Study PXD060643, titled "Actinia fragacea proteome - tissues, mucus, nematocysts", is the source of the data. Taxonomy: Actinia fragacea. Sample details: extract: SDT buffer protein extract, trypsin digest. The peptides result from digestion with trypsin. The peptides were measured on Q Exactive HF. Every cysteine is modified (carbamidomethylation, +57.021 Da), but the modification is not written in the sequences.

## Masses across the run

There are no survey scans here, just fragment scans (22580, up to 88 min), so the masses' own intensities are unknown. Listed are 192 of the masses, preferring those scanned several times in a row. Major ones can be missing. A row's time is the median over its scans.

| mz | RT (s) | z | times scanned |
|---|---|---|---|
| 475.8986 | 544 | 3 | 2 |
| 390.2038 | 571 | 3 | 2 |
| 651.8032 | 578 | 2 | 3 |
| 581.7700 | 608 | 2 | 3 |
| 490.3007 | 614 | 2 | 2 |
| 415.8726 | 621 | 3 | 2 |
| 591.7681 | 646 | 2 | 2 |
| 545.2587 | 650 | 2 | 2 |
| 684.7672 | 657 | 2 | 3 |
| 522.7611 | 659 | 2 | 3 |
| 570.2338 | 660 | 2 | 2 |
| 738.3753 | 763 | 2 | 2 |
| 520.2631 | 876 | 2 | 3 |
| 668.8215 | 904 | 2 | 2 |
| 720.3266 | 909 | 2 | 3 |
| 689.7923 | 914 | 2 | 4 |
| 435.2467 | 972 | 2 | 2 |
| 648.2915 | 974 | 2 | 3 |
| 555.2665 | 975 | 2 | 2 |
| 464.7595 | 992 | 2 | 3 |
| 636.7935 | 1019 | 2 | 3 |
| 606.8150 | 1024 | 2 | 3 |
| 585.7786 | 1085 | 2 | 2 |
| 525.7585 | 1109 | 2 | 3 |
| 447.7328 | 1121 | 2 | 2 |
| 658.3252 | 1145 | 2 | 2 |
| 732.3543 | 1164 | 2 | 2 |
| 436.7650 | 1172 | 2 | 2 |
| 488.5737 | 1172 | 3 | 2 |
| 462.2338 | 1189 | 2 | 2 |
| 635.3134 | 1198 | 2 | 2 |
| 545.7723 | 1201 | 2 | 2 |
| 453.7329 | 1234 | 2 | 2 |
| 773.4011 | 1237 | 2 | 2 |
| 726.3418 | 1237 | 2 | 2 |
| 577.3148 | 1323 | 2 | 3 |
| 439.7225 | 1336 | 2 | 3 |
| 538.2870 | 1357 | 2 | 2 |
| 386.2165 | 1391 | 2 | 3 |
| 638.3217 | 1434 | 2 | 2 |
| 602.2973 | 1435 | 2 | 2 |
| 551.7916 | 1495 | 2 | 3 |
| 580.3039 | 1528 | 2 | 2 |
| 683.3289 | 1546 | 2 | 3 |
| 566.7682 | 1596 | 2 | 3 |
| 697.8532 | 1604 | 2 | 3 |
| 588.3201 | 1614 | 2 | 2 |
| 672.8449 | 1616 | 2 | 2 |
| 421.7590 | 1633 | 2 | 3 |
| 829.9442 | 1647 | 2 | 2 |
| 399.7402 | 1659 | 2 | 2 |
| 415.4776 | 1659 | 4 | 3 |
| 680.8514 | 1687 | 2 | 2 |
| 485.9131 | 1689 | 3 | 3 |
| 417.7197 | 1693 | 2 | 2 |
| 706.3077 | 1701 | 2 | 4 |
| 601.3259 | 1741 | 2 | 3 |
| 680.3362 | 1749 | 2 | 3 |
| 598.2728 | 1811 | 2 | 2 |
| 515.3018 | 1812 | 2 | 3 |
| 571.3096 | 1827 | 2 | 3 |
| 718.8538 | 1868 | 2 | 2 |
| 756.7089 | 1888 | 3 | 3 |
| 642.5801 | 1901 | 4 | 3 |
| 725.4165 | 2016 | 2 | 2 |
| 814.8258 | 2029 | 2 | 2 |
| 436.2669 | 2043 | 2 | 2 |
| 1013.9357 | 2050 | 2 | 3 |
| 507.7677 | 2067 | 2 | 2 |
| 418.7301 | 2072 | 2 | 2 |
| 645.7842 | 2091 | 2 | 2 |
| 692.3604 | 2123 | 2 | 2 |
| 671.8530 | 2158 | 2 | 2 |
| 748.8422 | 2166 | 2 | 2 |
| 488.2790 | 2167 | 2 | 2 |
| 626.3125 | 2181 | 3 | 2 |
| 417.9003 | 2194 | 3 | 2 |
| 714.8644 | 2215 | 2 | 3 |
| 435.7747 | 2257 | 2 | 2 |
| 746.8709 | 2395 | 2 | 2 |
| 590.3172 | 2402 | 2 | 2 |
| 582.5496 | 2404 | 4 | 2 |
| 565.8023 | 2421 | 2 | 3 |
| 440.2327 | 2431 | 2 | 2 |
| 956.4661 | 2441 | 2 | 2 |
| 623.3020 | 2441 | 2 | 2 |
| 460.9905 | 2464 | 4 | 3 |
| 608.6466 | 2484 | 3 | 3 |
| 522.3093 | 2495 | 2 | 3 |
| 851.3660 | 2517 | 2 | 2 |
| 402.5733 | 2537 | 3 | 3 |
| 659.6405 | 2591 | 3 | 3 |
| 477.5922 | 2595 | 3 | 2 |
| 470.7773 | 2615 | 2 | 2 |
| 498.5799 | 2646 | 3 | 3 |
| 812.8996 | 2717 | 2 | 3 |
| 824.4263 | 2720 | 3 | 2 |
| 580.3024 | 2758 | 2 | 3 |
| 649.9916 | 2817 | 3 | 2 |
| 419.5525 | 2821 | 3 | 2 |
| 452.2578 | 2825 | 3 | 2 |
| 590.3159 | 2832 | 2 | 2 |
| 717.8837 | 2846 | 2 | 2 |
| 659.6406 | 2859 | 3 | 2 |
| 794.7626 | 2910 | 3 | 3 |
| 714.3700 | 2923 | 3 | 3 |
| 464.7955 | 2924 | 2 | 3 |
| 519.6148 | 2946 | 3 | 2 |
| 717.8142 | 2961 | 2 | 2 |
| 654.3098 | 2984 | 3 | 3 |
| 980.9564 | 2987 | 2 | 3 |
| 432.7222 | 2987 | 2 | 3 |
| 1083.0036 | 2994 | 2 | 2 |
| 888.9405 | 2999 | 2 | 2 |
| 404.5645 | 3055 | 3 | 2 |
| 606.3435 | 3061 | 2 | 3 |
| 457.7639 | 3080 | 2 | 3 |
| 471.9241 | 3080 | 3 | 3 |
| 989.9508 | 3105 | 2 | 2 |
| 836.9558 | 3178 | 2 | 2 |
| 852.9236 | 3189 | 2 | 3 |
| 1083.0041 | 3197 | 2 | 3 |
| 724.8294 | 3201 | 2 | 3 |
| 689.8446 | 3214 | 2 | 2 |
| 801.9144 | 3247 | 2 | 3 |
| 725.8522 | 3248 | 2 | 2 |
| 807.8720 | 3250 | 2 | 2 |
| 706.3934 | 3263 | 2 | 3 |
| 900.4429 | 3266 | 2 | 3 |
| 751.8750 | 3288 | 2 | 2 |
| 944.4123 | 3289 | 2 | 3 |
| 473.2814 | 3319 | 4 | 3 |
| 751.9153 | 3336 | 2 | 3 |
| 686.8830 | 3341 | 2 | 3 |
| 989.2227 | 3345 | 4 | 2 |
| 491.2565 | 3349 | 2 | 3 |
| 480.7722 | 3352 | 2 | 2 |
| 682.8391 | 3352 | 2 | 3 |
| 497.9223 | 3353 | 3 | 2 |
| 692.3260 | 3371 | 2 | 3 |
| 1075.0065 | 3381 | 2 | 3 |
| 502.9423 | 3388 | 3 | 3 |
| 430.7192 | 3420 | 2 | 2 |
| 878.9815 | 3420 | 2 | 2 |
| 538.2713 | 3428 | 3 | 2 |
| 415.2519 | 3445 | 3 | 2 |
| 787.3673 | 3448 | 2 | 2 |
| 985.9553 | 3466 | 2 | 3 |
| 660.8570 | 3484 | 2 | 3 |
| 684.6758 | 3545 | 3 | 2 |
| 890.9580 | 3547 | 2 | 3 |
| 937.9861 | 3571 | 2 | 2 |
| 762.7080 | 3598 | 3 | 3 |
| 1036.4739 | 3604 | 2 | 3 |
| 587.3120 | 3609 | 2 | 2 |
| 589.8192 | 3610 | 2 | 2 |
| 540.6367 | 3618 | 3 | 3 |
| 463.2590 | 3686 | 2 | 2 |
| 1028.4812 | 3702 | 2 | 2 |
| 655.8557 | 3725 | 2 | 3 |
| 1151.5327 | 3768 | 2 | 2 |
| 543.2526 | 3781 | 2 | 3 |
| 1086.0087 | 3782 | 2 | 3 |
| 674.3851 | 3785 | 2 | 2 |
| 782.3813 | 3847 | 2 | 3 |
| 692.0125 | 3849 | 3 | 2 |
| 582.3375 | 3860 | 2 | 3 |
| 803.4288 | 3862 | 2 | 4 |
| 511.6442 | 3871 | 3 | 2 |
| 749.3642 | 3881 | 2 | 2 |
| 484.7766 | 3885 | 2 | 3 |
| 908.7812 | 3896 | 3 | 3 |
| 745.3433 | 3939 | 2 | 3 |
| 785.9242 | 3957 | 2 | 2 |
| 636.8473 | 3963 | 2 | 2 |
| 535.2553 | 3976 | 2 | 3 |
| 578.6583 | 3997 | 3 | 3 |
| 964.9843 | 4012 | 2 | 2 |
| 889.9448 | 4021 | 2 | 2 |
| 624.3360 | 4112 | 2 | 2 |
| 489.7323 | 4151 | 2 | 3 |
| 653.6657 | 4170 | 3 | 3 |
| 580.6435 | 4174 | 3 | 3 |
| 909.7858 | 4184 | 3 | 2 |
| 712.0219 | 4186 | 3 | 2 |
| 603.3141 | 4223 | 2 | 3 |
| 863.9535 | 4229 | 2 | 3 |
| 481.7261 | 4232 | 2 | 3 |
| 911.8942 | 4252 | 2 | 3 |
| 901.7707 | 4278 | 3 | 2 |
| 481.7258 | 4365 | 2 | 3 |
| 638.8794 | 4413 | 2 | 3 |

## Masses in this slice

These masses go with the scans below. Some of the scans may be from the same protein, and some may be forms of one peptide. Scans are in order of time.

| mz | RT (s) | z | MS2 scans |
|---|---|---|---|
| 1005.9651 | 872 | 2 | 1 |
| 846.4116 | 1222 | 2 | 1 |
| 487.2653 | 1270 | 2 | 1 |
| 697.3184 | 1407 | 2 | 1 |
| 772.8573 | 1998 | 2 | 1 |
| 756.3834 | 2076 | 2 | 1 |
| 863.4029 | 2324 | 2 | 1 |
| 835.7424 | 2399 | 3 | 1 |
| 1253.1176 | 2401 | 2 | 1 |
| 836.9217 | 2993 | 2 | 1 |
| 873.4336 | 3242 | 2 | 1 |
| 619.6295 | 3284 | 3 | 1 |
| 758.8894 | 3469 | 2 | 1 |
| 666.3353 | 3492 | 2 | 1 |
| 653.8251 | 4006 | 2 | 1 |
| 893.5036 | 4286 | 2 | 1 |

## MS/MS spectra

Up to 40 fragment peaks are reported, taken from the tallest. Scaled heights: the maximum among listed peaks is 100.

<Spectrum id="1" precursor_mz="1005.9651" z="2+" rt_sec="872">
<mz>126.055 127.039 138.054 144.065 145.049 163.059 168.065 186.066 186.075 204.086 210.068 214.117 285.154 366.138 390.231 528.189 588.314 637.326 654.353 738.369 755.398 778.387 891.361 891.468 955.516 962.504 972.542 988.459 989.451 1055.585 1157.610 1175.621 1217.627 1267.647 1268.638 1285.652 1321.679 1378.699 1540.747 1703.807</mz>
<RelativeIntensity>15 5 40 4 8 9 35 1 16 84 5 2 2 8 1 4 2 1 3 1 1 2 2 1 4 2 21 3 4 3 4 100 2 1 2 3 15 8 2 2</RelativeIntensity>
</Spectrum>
Shortlist:
  VNALAN[Glycan:HexNAc2Hex3Fuc1]ATAK (confidence 0.90)
Interpreted peaks:
Y1+	1175.62
HexNAc	204.09
HexNAc fragment	138.05
HexNAc-2H2O	168.07
Y0+	972.54
HexNAc-H2O	186.08
Y1+Fuc+	1321.68
HexHexNAc	366.14
Y2+	1378.70
Hex2HexNAc	528.19
HexNAc fragment	144.07
b7+	654.35
b3+	285.15
b2+	214.12
Y1++	588.31
Y3+	1540.75
b8+	755.40
y4+	390.23
b7-NH3+	637.33
b8-NH3+	738.37

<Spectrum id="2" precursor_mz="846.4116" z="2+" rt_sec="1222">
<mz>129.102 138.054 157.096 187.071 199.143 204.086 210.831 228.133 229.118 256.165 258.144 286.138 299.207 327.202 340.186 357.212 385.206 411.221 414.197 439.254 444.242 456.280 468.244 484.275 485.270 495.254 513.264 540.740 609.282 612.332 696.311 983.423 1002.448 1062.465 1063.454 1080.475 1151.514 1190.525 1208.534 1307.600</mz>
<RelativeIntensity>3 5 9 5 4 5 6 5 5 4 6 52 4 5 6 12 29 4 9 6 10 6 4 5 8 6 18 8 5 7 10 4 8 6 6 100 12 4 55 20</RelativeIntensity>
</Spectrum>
Shortlist:
  VGEVVGAPGTESSSSSNK (confidence 0.99)
Interpreted peaks:
y11+	1080.48
y13+	1208.53
b3+	286.14
b4+	385.21
y14+	1307.60
a4+	357.21
y12+	1151.51
y7+	696.31
b2+	157.10
y11++	540.74
b7+	612.33
y11-H2O+	1062.47
a5+	456.28
a3+	258.14
y11-NH3+	1063.45
int. VVGA	327.20
y6+	609.28
b5+	484.28
int. EV	229.12
int. VGA	228.13
int. GE	187.07
y10+	983.42
y13-H2O+	1190.53
int. VVG	256.17
int. VV	199.14
a2+	129.10

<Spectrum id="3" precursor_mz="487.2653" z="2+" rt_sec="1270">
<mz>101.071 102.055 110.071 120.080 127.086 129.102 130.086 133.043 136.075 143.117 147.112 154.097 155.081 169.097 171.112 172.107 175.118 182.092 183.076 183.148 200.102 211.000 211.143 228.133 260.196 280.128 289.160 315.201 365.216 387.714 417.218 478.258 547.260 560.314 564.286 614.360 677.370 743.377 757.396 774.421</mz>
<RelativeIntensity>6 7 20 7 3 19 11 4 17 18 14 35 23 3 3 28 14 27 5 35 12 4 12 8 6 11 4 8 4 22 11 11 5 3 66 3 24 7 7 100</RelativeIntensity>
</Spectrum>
Shortlist:
  QAPIFQNR (confidence 0.99)
Interpreted peaks:
y6+	774.42
y4+	564.29
int. PI-CO	183.15
a2+	172.11
b2-H2O+	182.09
y5+	677.37
y6++	387.71
y1+	175.12
b2+	200.10
int. PI	211.14
y3+	417.22
p-H2O++	478.26
b3-NH3+	280.13
y6-NH3+	757.40
Imm-F	120.08
a1+	101.07
b2-NH3+	183.08
y4-NH3+	547.26
y2+	289.16
int. AP	169.10

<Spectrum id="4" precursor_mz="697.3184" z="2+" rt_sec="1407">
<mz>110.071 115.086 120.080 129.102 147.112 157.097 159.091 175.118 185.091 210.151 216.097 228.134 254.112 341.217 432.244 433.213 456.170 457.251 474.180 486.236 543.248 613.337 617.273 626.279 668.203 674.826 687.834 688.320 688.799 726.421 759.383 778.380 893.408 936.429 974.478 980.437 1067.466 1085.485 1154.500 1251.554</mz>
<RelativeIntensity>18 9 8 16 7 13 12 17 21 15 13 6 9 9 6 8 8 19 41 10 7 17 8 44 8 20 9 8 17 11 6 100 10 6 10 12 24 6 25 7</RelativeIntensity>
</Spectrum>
Shortlist:
  AAPSSSDPFTGSNR (confidence 0.99)
Interpreted peaks:
y7+	778.38
y12++	626.28
int. PSSSD	474.18
y11+	1154.50
y10+	1067.47
int. PS	185.09
p-NH3++	688.80
y1+	175.12
int. PS-CO	157.10
y9+	980.44
y8+	893.41
a2+	115.09
y4+	433.21
y12-H2O++	617.27
Imm-F	120.08
y12+	1251.55

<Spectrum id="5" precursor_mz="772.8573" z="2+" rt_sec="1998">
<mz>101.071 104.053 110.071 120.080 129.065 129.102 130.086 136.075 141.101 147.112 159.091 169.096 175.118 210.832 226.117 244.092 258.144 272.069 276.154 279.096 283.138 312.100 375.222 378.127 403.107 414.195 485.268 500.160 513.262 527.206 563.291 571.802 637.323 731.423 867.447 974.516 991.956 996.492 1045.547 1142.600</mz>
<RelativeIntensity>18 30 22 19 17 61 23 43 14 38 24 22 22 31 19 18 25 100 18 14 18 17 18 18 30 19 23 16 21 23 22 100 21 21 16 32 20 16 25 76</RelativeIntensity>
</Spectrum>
Shortlist:
  [Gln->pyro-Glu]-QCMPANEDIKVEK (confidence 0.99)
Interpreted peaks:
b2+	272.07
y10++	571.80
y10+	1142.60
y1-H2O+	129.10
y1+	147.11
y8+	974.52
Imm-M	104.05
b3+	403.11
y2-H2O+	258.14
y9+	1045.55
y1-NH3+	130.09
int. PANED	527.21
y10-NH3++	563.29
int. PA	169.10
y11++	637.32
y6+	731.42
int. NE	244.09
int. PAN	283.14
y3+	375.22
Imm-Q	101.07
y2+	276.15
b4+	500.16
int. PA-CO	141.10

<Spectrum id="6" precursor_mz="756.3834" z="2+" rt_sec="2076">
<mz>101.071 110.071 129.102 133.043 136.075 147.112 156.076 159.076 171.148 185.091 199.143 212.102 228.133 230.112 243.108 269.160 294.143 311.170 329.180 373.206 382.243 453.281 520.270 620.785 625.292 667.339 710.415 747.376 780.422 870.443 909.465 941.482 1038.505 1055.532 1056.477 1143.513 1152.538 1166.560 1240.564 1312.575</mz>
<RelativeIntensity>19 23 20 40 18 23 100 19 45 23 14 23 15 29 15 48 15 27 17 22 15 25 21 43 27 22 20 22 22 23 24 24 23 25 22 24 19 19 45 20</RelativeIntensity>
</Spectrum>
Shortlist:
  QTVQNACGTVAIIH (confidence 0.99)
Interpreted peaks:
y1+	156.08
y2+	269.16
Imm-C(cam)	133.04
b2+	230.11
b6-NH3+	625.29
b3-H2O+	311.17
y4+	453.28
y10+	1055.53
y9+	941.48
b2-H2O+	212.10
Imm-H	110.07
y10-NH3+	1038.51
y8+	870.44
p-H2O++	747.38
y7+	710.42
int. GT	159.08
y11-NH3+	1166.56
a1+	101.07
b3+	329.18
y3+	382.24
int. VQ	228.13
int. QN	243.11

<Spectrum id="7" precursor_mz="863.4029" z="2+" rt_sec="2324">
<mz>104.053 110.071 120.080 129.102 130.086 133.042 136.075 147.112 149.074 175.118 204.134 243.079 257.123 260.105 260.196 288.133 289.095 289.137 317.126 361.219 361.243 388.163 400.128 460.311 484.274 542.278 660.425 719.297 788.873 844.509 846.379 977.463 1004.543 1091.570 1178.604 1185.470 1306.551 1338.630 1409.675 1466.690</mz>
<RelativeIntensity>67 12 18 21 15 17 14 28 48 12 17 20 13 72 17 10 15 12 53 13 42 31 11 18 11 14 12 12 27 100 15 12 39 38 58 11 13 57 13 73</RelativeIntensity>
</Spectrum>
Shortlist:
  MQGACSSCPSSLVTLK (confidence 0.99)
Interpreted peaks:
y8+	844.51
y14+	1466.69
b2+	260.11
Imm-M	104.05
y11+	1178.60
y12+	1338.63
b3+	317.13
y3+	361.24
y9+	1004.54
y10+	1091.57
b4+	388.16
y1+	147.11
y15-H2O++	788.87
y1-H2O+	129.10
b2-NH3+	243.08
y4+	460.31
Imm-C(cam)	133.04
y2+	260.20
int. GAC	289.10
y1-NH3+	130.09
int. QGA	257.12
y13+	1409.68
y6+	660.43
int. PSSLV	484.27

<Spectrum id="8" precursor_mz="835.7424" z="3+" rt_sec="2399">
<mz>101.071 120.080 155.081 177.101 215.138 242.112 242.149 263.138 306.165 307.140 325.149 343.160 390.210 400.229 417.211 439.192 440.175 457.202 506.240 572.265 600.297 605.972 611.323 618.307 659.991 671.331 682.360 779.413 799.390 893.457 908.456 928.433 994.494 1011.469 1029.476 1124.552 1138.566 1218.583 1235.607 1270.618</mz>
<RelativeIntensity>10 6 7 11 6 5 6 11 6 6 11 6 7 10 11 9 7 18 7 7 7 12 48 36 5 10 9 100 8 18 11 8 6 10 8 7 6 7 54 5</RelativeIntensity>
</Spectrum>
Shortlist:
  LTNQDVQETLQPGSTNPAPNPAGR (confidence 0.90)
Interpreted peaks:
y8+	779.41
y13+	1235.61
y6+	611.32
y13++	618.31
y9+	893.46
int. NQDV	457.20
y4+	400.23
b6+	671.33
Imm-Q	101.07
b9-H2O+	1011.47
y7+	682.36
b8+	928.43
b7+	799.39
b9+	1029.48
b5+	572.27
b10-H2O+	1124.55
y8++	390.21
int. PG	155.08
y13-NH3+	1218.58
int. LQ	242.15
y6++	306.17
y10+	994.49
int. QDV	343.16
b2+	215.14
int. PGS	242.11
b11+	1270.62

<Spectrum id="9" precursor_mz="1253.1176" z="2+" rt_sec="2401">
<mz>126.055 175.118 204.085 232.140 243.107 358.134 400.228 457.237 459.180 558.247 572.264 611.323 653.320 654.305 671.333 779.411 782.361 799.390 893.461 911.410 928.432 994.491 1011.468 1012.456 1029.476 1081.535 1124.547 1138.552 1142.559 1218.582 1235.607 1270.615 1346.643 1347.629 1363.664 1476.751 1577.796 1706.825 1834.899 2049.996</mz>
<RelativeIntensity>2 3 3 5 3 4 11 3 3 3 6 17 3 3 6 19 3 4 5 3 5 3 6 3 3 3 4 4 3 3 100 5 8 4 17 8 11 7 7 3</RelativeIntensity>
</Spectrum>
Same neutral mass as scan 8, at another charge and at about the same time. Recurring here: that scan's b9+, b11+, y4+, y6+, y8+, y9+, y10+ and y13+.
Shortlist:
  LTNQDVQETLQPGSTNPAPNPAGR (confidence 0.99)
Interpreted peaks:
y13+	1235.61
y8+	779.41
y14+	1363.66
y6+	611.32
y4+	400.23
y16+	1577.80
y15+	1476.75
y14-NH3+	1346.64
y18+	1834.90
y17+	1706.83
b5+	572.26
b6+	671.33
b9-H2O+	1011.47
y9+	893.46
y2+	232.14
b8+	928.43
b11+	1270.62
b7+	799.39
b10-H2O+	1124.55
y12+	1138.55
int. NQD	358.13
y13-NH3+	1218.58
b10+	1142.56
y10+	994.49
b7-NH3+	782.36
b8-NH3+	911.41
b9-NH3+	1012.46
int. TNQD	459.18
b9+	1029.48
int. NQ	243.11
b6-H2O+	653.32
b4+	457.24
b6-NH3+	654.31
y11+	1081.54
y1+	175.12

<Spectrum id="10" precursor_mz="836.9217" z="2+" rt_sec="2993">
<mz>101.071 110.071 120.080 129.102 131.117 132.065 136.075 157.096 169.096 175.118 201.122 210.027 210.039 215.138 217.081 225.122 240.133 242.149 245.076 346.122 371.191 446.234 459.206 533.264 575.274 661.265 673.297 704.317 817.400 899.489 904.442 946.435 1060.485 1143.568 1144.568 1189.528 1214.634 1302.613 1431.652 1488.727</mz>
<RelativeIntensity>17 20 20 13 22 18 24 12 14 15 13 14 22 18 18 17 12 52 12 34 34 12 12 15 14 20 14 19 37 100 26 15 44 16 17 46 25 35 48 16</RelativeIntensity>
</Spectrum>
Shortlist:
  TDELSDIPAAASGIANK (confidence 0.85)
Interpreted peaks:
y10+	899.49
int. GIA	242.15
b3+	346.12
y13+	1214.63
b6+	661.27
b2+	217.08
y1-H2O+	129.10
int. PAA	240.13
b4+	459.21

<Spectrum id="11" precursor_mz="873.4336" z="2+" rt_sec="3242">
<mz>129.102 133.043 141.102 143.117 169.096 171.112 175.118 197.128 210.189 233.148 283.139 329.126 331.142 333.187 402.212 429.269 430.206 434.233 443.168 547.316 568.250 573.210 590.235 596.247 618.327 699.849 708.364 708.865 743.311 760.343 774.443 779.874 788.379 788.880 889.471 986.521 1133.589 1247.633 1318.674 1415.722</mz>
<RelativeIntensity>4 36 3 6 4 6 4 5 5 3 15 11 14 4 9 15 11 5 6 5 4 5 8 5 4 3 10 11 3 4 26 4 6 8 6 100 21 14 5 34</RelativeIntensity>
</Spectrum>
Shortlist:
  AVCPANFPDGGILTASR (confidence 0.99)
Interpreted peaks:
y10+	986.52
Imm-C(cam)	133.04
y14+	1415.72
y8+	774.44
y11+	1133.59
int. PAN	283.14
b3+	331.14
y12+	1247.63
int. CPA	329.13
y14++ M+1	708.87
int. PANF	430.21
y14++	708.36
y15++ M+1	788.88
y15++	788.38
int. CPAN	443.17
y9+	889.47
b2+	171.11
a2+	143.12
y5+	547.32
b6-NH3+	596.25
y13+	1318.67
y4+	434.23
y3+	333.19
y15-NH3++	779.87
b7+	760.34
int. PA	169.10
y1+	175.12
int. PA-CO	141.10
y14-NH3++	699.85
b7-NH3+	743.31

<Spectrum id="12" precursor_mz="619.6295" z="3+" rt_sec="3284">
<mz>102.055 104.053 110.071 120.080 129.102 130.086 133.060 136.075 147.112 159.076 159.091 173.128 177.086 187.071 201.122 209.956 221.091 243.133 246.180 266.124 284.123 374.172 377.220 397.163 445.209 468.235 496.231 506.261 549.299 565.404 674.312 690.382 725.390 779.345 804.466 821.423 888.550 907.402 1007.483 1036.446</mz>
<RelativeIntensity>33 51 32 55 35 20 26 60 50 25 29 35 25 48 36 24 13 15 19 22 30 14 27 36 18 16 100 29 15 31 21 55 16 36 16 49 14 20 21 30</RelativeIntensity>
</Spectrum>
Shortlist:
  AGHMVPADAGEMALEMVK (confidence 0.99)
Interpreted peaks:
b5+	496.23
y6+	690.38
Imm-M	104.05
y1+	147.11
y7+	821.42
int. AD	187.07
b4+	397.16
b8+	779.35
y1-H2O+	129.10
Imm-E	102.06
Imm-H	110.07
b11+	1036.45
int. PAD	284.12
y4+	506.26
y3+	377.22
int. AD-CO	159.08
b3+	266.12
y9+	1007.48
y1-NH3+	130.09
b10+	907.40
y2+	246.18
int. EMAL	445.21
a5+	468.24
int. LE	243.13
int. LEM	374.17

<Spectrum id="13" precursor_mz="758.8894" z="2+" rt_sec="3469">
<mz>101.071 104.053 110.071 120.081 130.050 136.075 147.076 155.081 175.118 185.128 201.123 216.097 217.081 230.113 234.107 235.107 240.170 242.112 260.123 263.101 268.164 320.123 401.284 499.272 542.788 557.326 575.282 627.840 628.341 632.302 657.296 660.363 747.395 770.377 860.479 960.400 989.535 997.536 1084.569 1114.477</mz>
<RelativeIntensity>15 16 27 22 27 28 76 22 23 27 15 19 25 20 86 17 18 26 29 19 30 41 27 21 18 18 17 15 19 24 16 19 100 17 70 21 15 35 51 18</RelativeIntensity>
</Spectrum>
Shortlist:
  DFGLSHLSSGDLLR (confidence 0.99)
Interpreted peaks:
y7+	747.40
y8+	860.48
y10+	1084.57
b3+	320.12
y9+	997.54
Imm-H	110.07
y3+	401.28
y1+	175.12
Imm-F	120.08
y9++	499.27
b2+	263.10
y6+	660.36
y12++ M+1	628.34
y10++	542.79
b7+	770.38
a2+	235.11
b6+	657.30
y12++	627.84
int. LS	201.12

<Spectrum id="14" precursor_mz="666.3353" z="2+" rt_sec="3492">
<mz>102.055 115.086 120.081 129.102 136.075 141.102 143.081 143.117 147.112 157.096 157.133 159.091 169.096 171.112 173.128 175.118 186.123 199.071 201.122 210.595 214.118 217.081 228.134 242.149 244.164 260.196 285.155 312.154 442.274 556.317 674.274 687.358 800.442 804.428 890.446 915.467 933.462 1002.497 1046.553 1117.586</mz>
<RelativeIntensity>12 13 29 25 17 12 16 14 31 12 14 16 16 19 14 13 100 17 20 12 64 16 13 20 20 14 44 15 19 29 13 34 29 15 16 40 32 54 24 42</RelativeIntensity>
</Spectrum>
Shortlist:
  ESLSDLMNGPIR (confidence 0.99)
Interpreted peaks:
y9+	1002.50
y8+	915.47
y6+	687.36
y7+	800.44
y5+	556.32
y4+	442.27
b2-H2O+	199.07
b2+	217.08
b3-H2O+	312.15
y1+	175.12
a1+	102.06

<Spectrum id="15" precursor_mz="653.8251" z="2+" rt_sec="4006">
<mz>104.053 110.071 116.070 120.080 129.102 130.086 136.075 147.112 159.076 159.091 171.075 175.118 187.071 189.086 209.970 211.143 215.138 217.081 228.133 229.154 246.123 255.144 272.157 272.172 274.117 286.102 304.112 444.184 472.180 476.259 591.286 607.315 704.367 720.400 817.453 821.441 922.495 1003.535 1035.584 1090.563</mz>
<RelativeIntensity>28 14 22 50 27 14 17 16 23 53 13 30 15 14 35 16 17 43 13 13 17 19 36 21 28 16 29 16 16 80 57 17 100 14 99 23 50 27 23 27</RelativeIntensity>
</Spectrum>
Shortlist:
  TN[Deamidated]SWLLDGFPR (confidence 0.98)
Interpreted peaks:
y6+	704.37
y7+	817.45
y4+	476.26
y5+	591.29
Imm-W	159.09
Imm-F	120.08
b2+	217.08
y1+	175.12
b3+	304.11
int. SW	274.12
y8+	1003.54
y9+	1090.56
y2+	272.17
y2-NH3+	255.14
int. SW-CO	246.12
b4-H2O+	472.18
b3-H2O+	286.10
a2+	189.09

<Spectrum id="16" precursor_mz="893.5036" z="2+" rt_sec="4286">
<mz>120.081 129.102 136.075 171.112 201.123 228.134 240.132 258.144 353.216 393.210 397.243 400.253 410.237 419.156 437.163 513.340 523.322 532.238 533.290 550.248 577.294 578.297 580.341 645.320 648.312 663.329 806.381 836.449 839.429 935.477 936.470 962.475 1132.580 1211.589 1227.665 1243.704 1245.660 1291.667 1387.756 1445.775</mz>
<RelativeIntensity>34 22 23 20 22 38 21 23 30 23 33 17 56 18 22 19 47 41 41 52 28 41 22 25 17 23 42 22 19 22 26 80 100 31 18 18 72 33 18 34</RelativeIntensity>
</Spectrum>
Shortlist:
  GLGLSIIGLGVGTDTGVEK (confidence 0.99)
Interpreted peaks:
y12+	1132.58
y10+	962.48
y13+	1245.66
b5-H2O+	410.24
b6-H2O+	523.32
y8+	806.38
y5+	533.29
b3+	228.13
y15+	1445.78
y2-H2O+	258.14
y1-H2O+	129.10
int. LS	201.12
b2+	171.11
y6+	648.31

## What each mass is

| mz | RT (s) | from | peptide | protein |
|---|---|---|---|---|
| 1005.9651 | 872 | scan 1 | VNALAN[Glycan:HexNAc2Hex3Fuc1]ATAK | Retinoid-inducible serine carboxypeptidase (A0A6P8I3Y2) |
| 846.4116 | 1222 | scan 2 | VGEVVGAPGTESSSSSNK | Phospholipase A-2-activating protein-like (A0A6P8J418) |
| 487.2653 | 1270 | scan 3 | QAPIFQNR | Small ribosomal subunit protein uS17 (A0A6P8ICF9) |
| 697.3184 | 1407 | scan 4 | AAPSSSDPFTGSNR | Phospholipase A-2-activating protein-like (A0A6P8J418) |
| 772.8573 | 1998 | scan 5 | [Gln->pyro-Glu]-QCMPANEDIKVEK | Uncharacterized protein LOC116295612 (A0A6P8I3E8) |
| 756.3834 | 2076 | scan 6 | QTVQNACGTVAIIH | Ubiquitin carboxyl-terminal hydrolase (A0A6P8H347) |
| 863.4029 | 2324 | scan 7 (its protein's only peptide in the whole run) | MQGACSSCPSSLVTLK | NFU1 iron-sulfur cluster scaffold homolog, mitochondrial (A0A6P8I2D6) (rests on one peptide) |
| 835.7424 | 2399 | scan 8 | LTNQDVQETLQPGSTNPAPNPAGR | Uncharacterized protein LOC116295612 (A0A6P8I3E8) |
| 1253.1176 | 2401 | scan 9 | LTNQDVQETLQPGSTNPAPNPAGR | Uncharacterized protein LOC116295612 (A0A6P8I3E8) |
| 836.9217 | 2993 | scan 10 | TDELSDIPAAASGIANK | Charged multivesicular body protein 2a-like (A0A6P8I1Q4) |
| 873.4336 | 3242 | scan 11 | AVCPANFPDGGILTASR | Phospholipase A-2-activating protein-like (A0A6P8J418) |
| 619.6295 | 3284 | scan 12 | AGHMVPADAGEMALEMVK | Retinoid-inducible serine carboxypeptidase (A0A6P8I3Y2) |
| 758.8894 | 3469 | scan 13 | DFGLSHLSSGDLLR | GTP:AMP phosphotransferase, mitochondrial (A0A6P8H2C1) |
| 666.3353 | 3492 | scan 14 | ESLSDLMNGPIR | Retinoid-inducible serine carboxypeptidase (A0A6P8I3Y2) |
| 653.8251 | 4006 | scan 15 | TN[Deamidated]SWLLDGFPR | GTP:AMP phosphotransferase, mitochondrial (A0A6P8H2C1) |
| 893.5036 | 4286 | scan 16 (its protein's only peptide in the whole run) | GLGLSIIGLGVGTDTGVEK | Neurabin-1 (A0A6P8H5B3) (rests on one peptide) |

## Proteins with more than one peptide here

- Scans 1, 12 and 14: 3 peptides of Retinoid-inducible serine carboxypeptidase (LOC116295736, A0A6P8I3Y2, Actinia tenebrosa). These scans cover residues 226-235, 302-313 and 426-443 of its 448 residues.
- Scans 2, 4 and 11: 3 peptides of Phospholipase A-2-activating protein-like (LOC116308156, A0A6P8J418, Actinia tenebrosa). These scans cover residues 18-34, 374-391 and 461-474 of its 817 residues.
- Scans 5, 8 and 9: 2 peptides of Uncharacterized protein LOC116295612 (LOC116295612, A0A6P8I3E8, Actinia tenebrosa). These scans cover residues 81-117 of its 195 residues.
- Scans 13 and 15: 2 peptides of GTP:AMP phosphotransferase, mitochondrial (LOC116287965, A0A6P8H2C1, Actinia tenebrosa). These scans cover residues 56-69 and 109-119 of its 245 residues.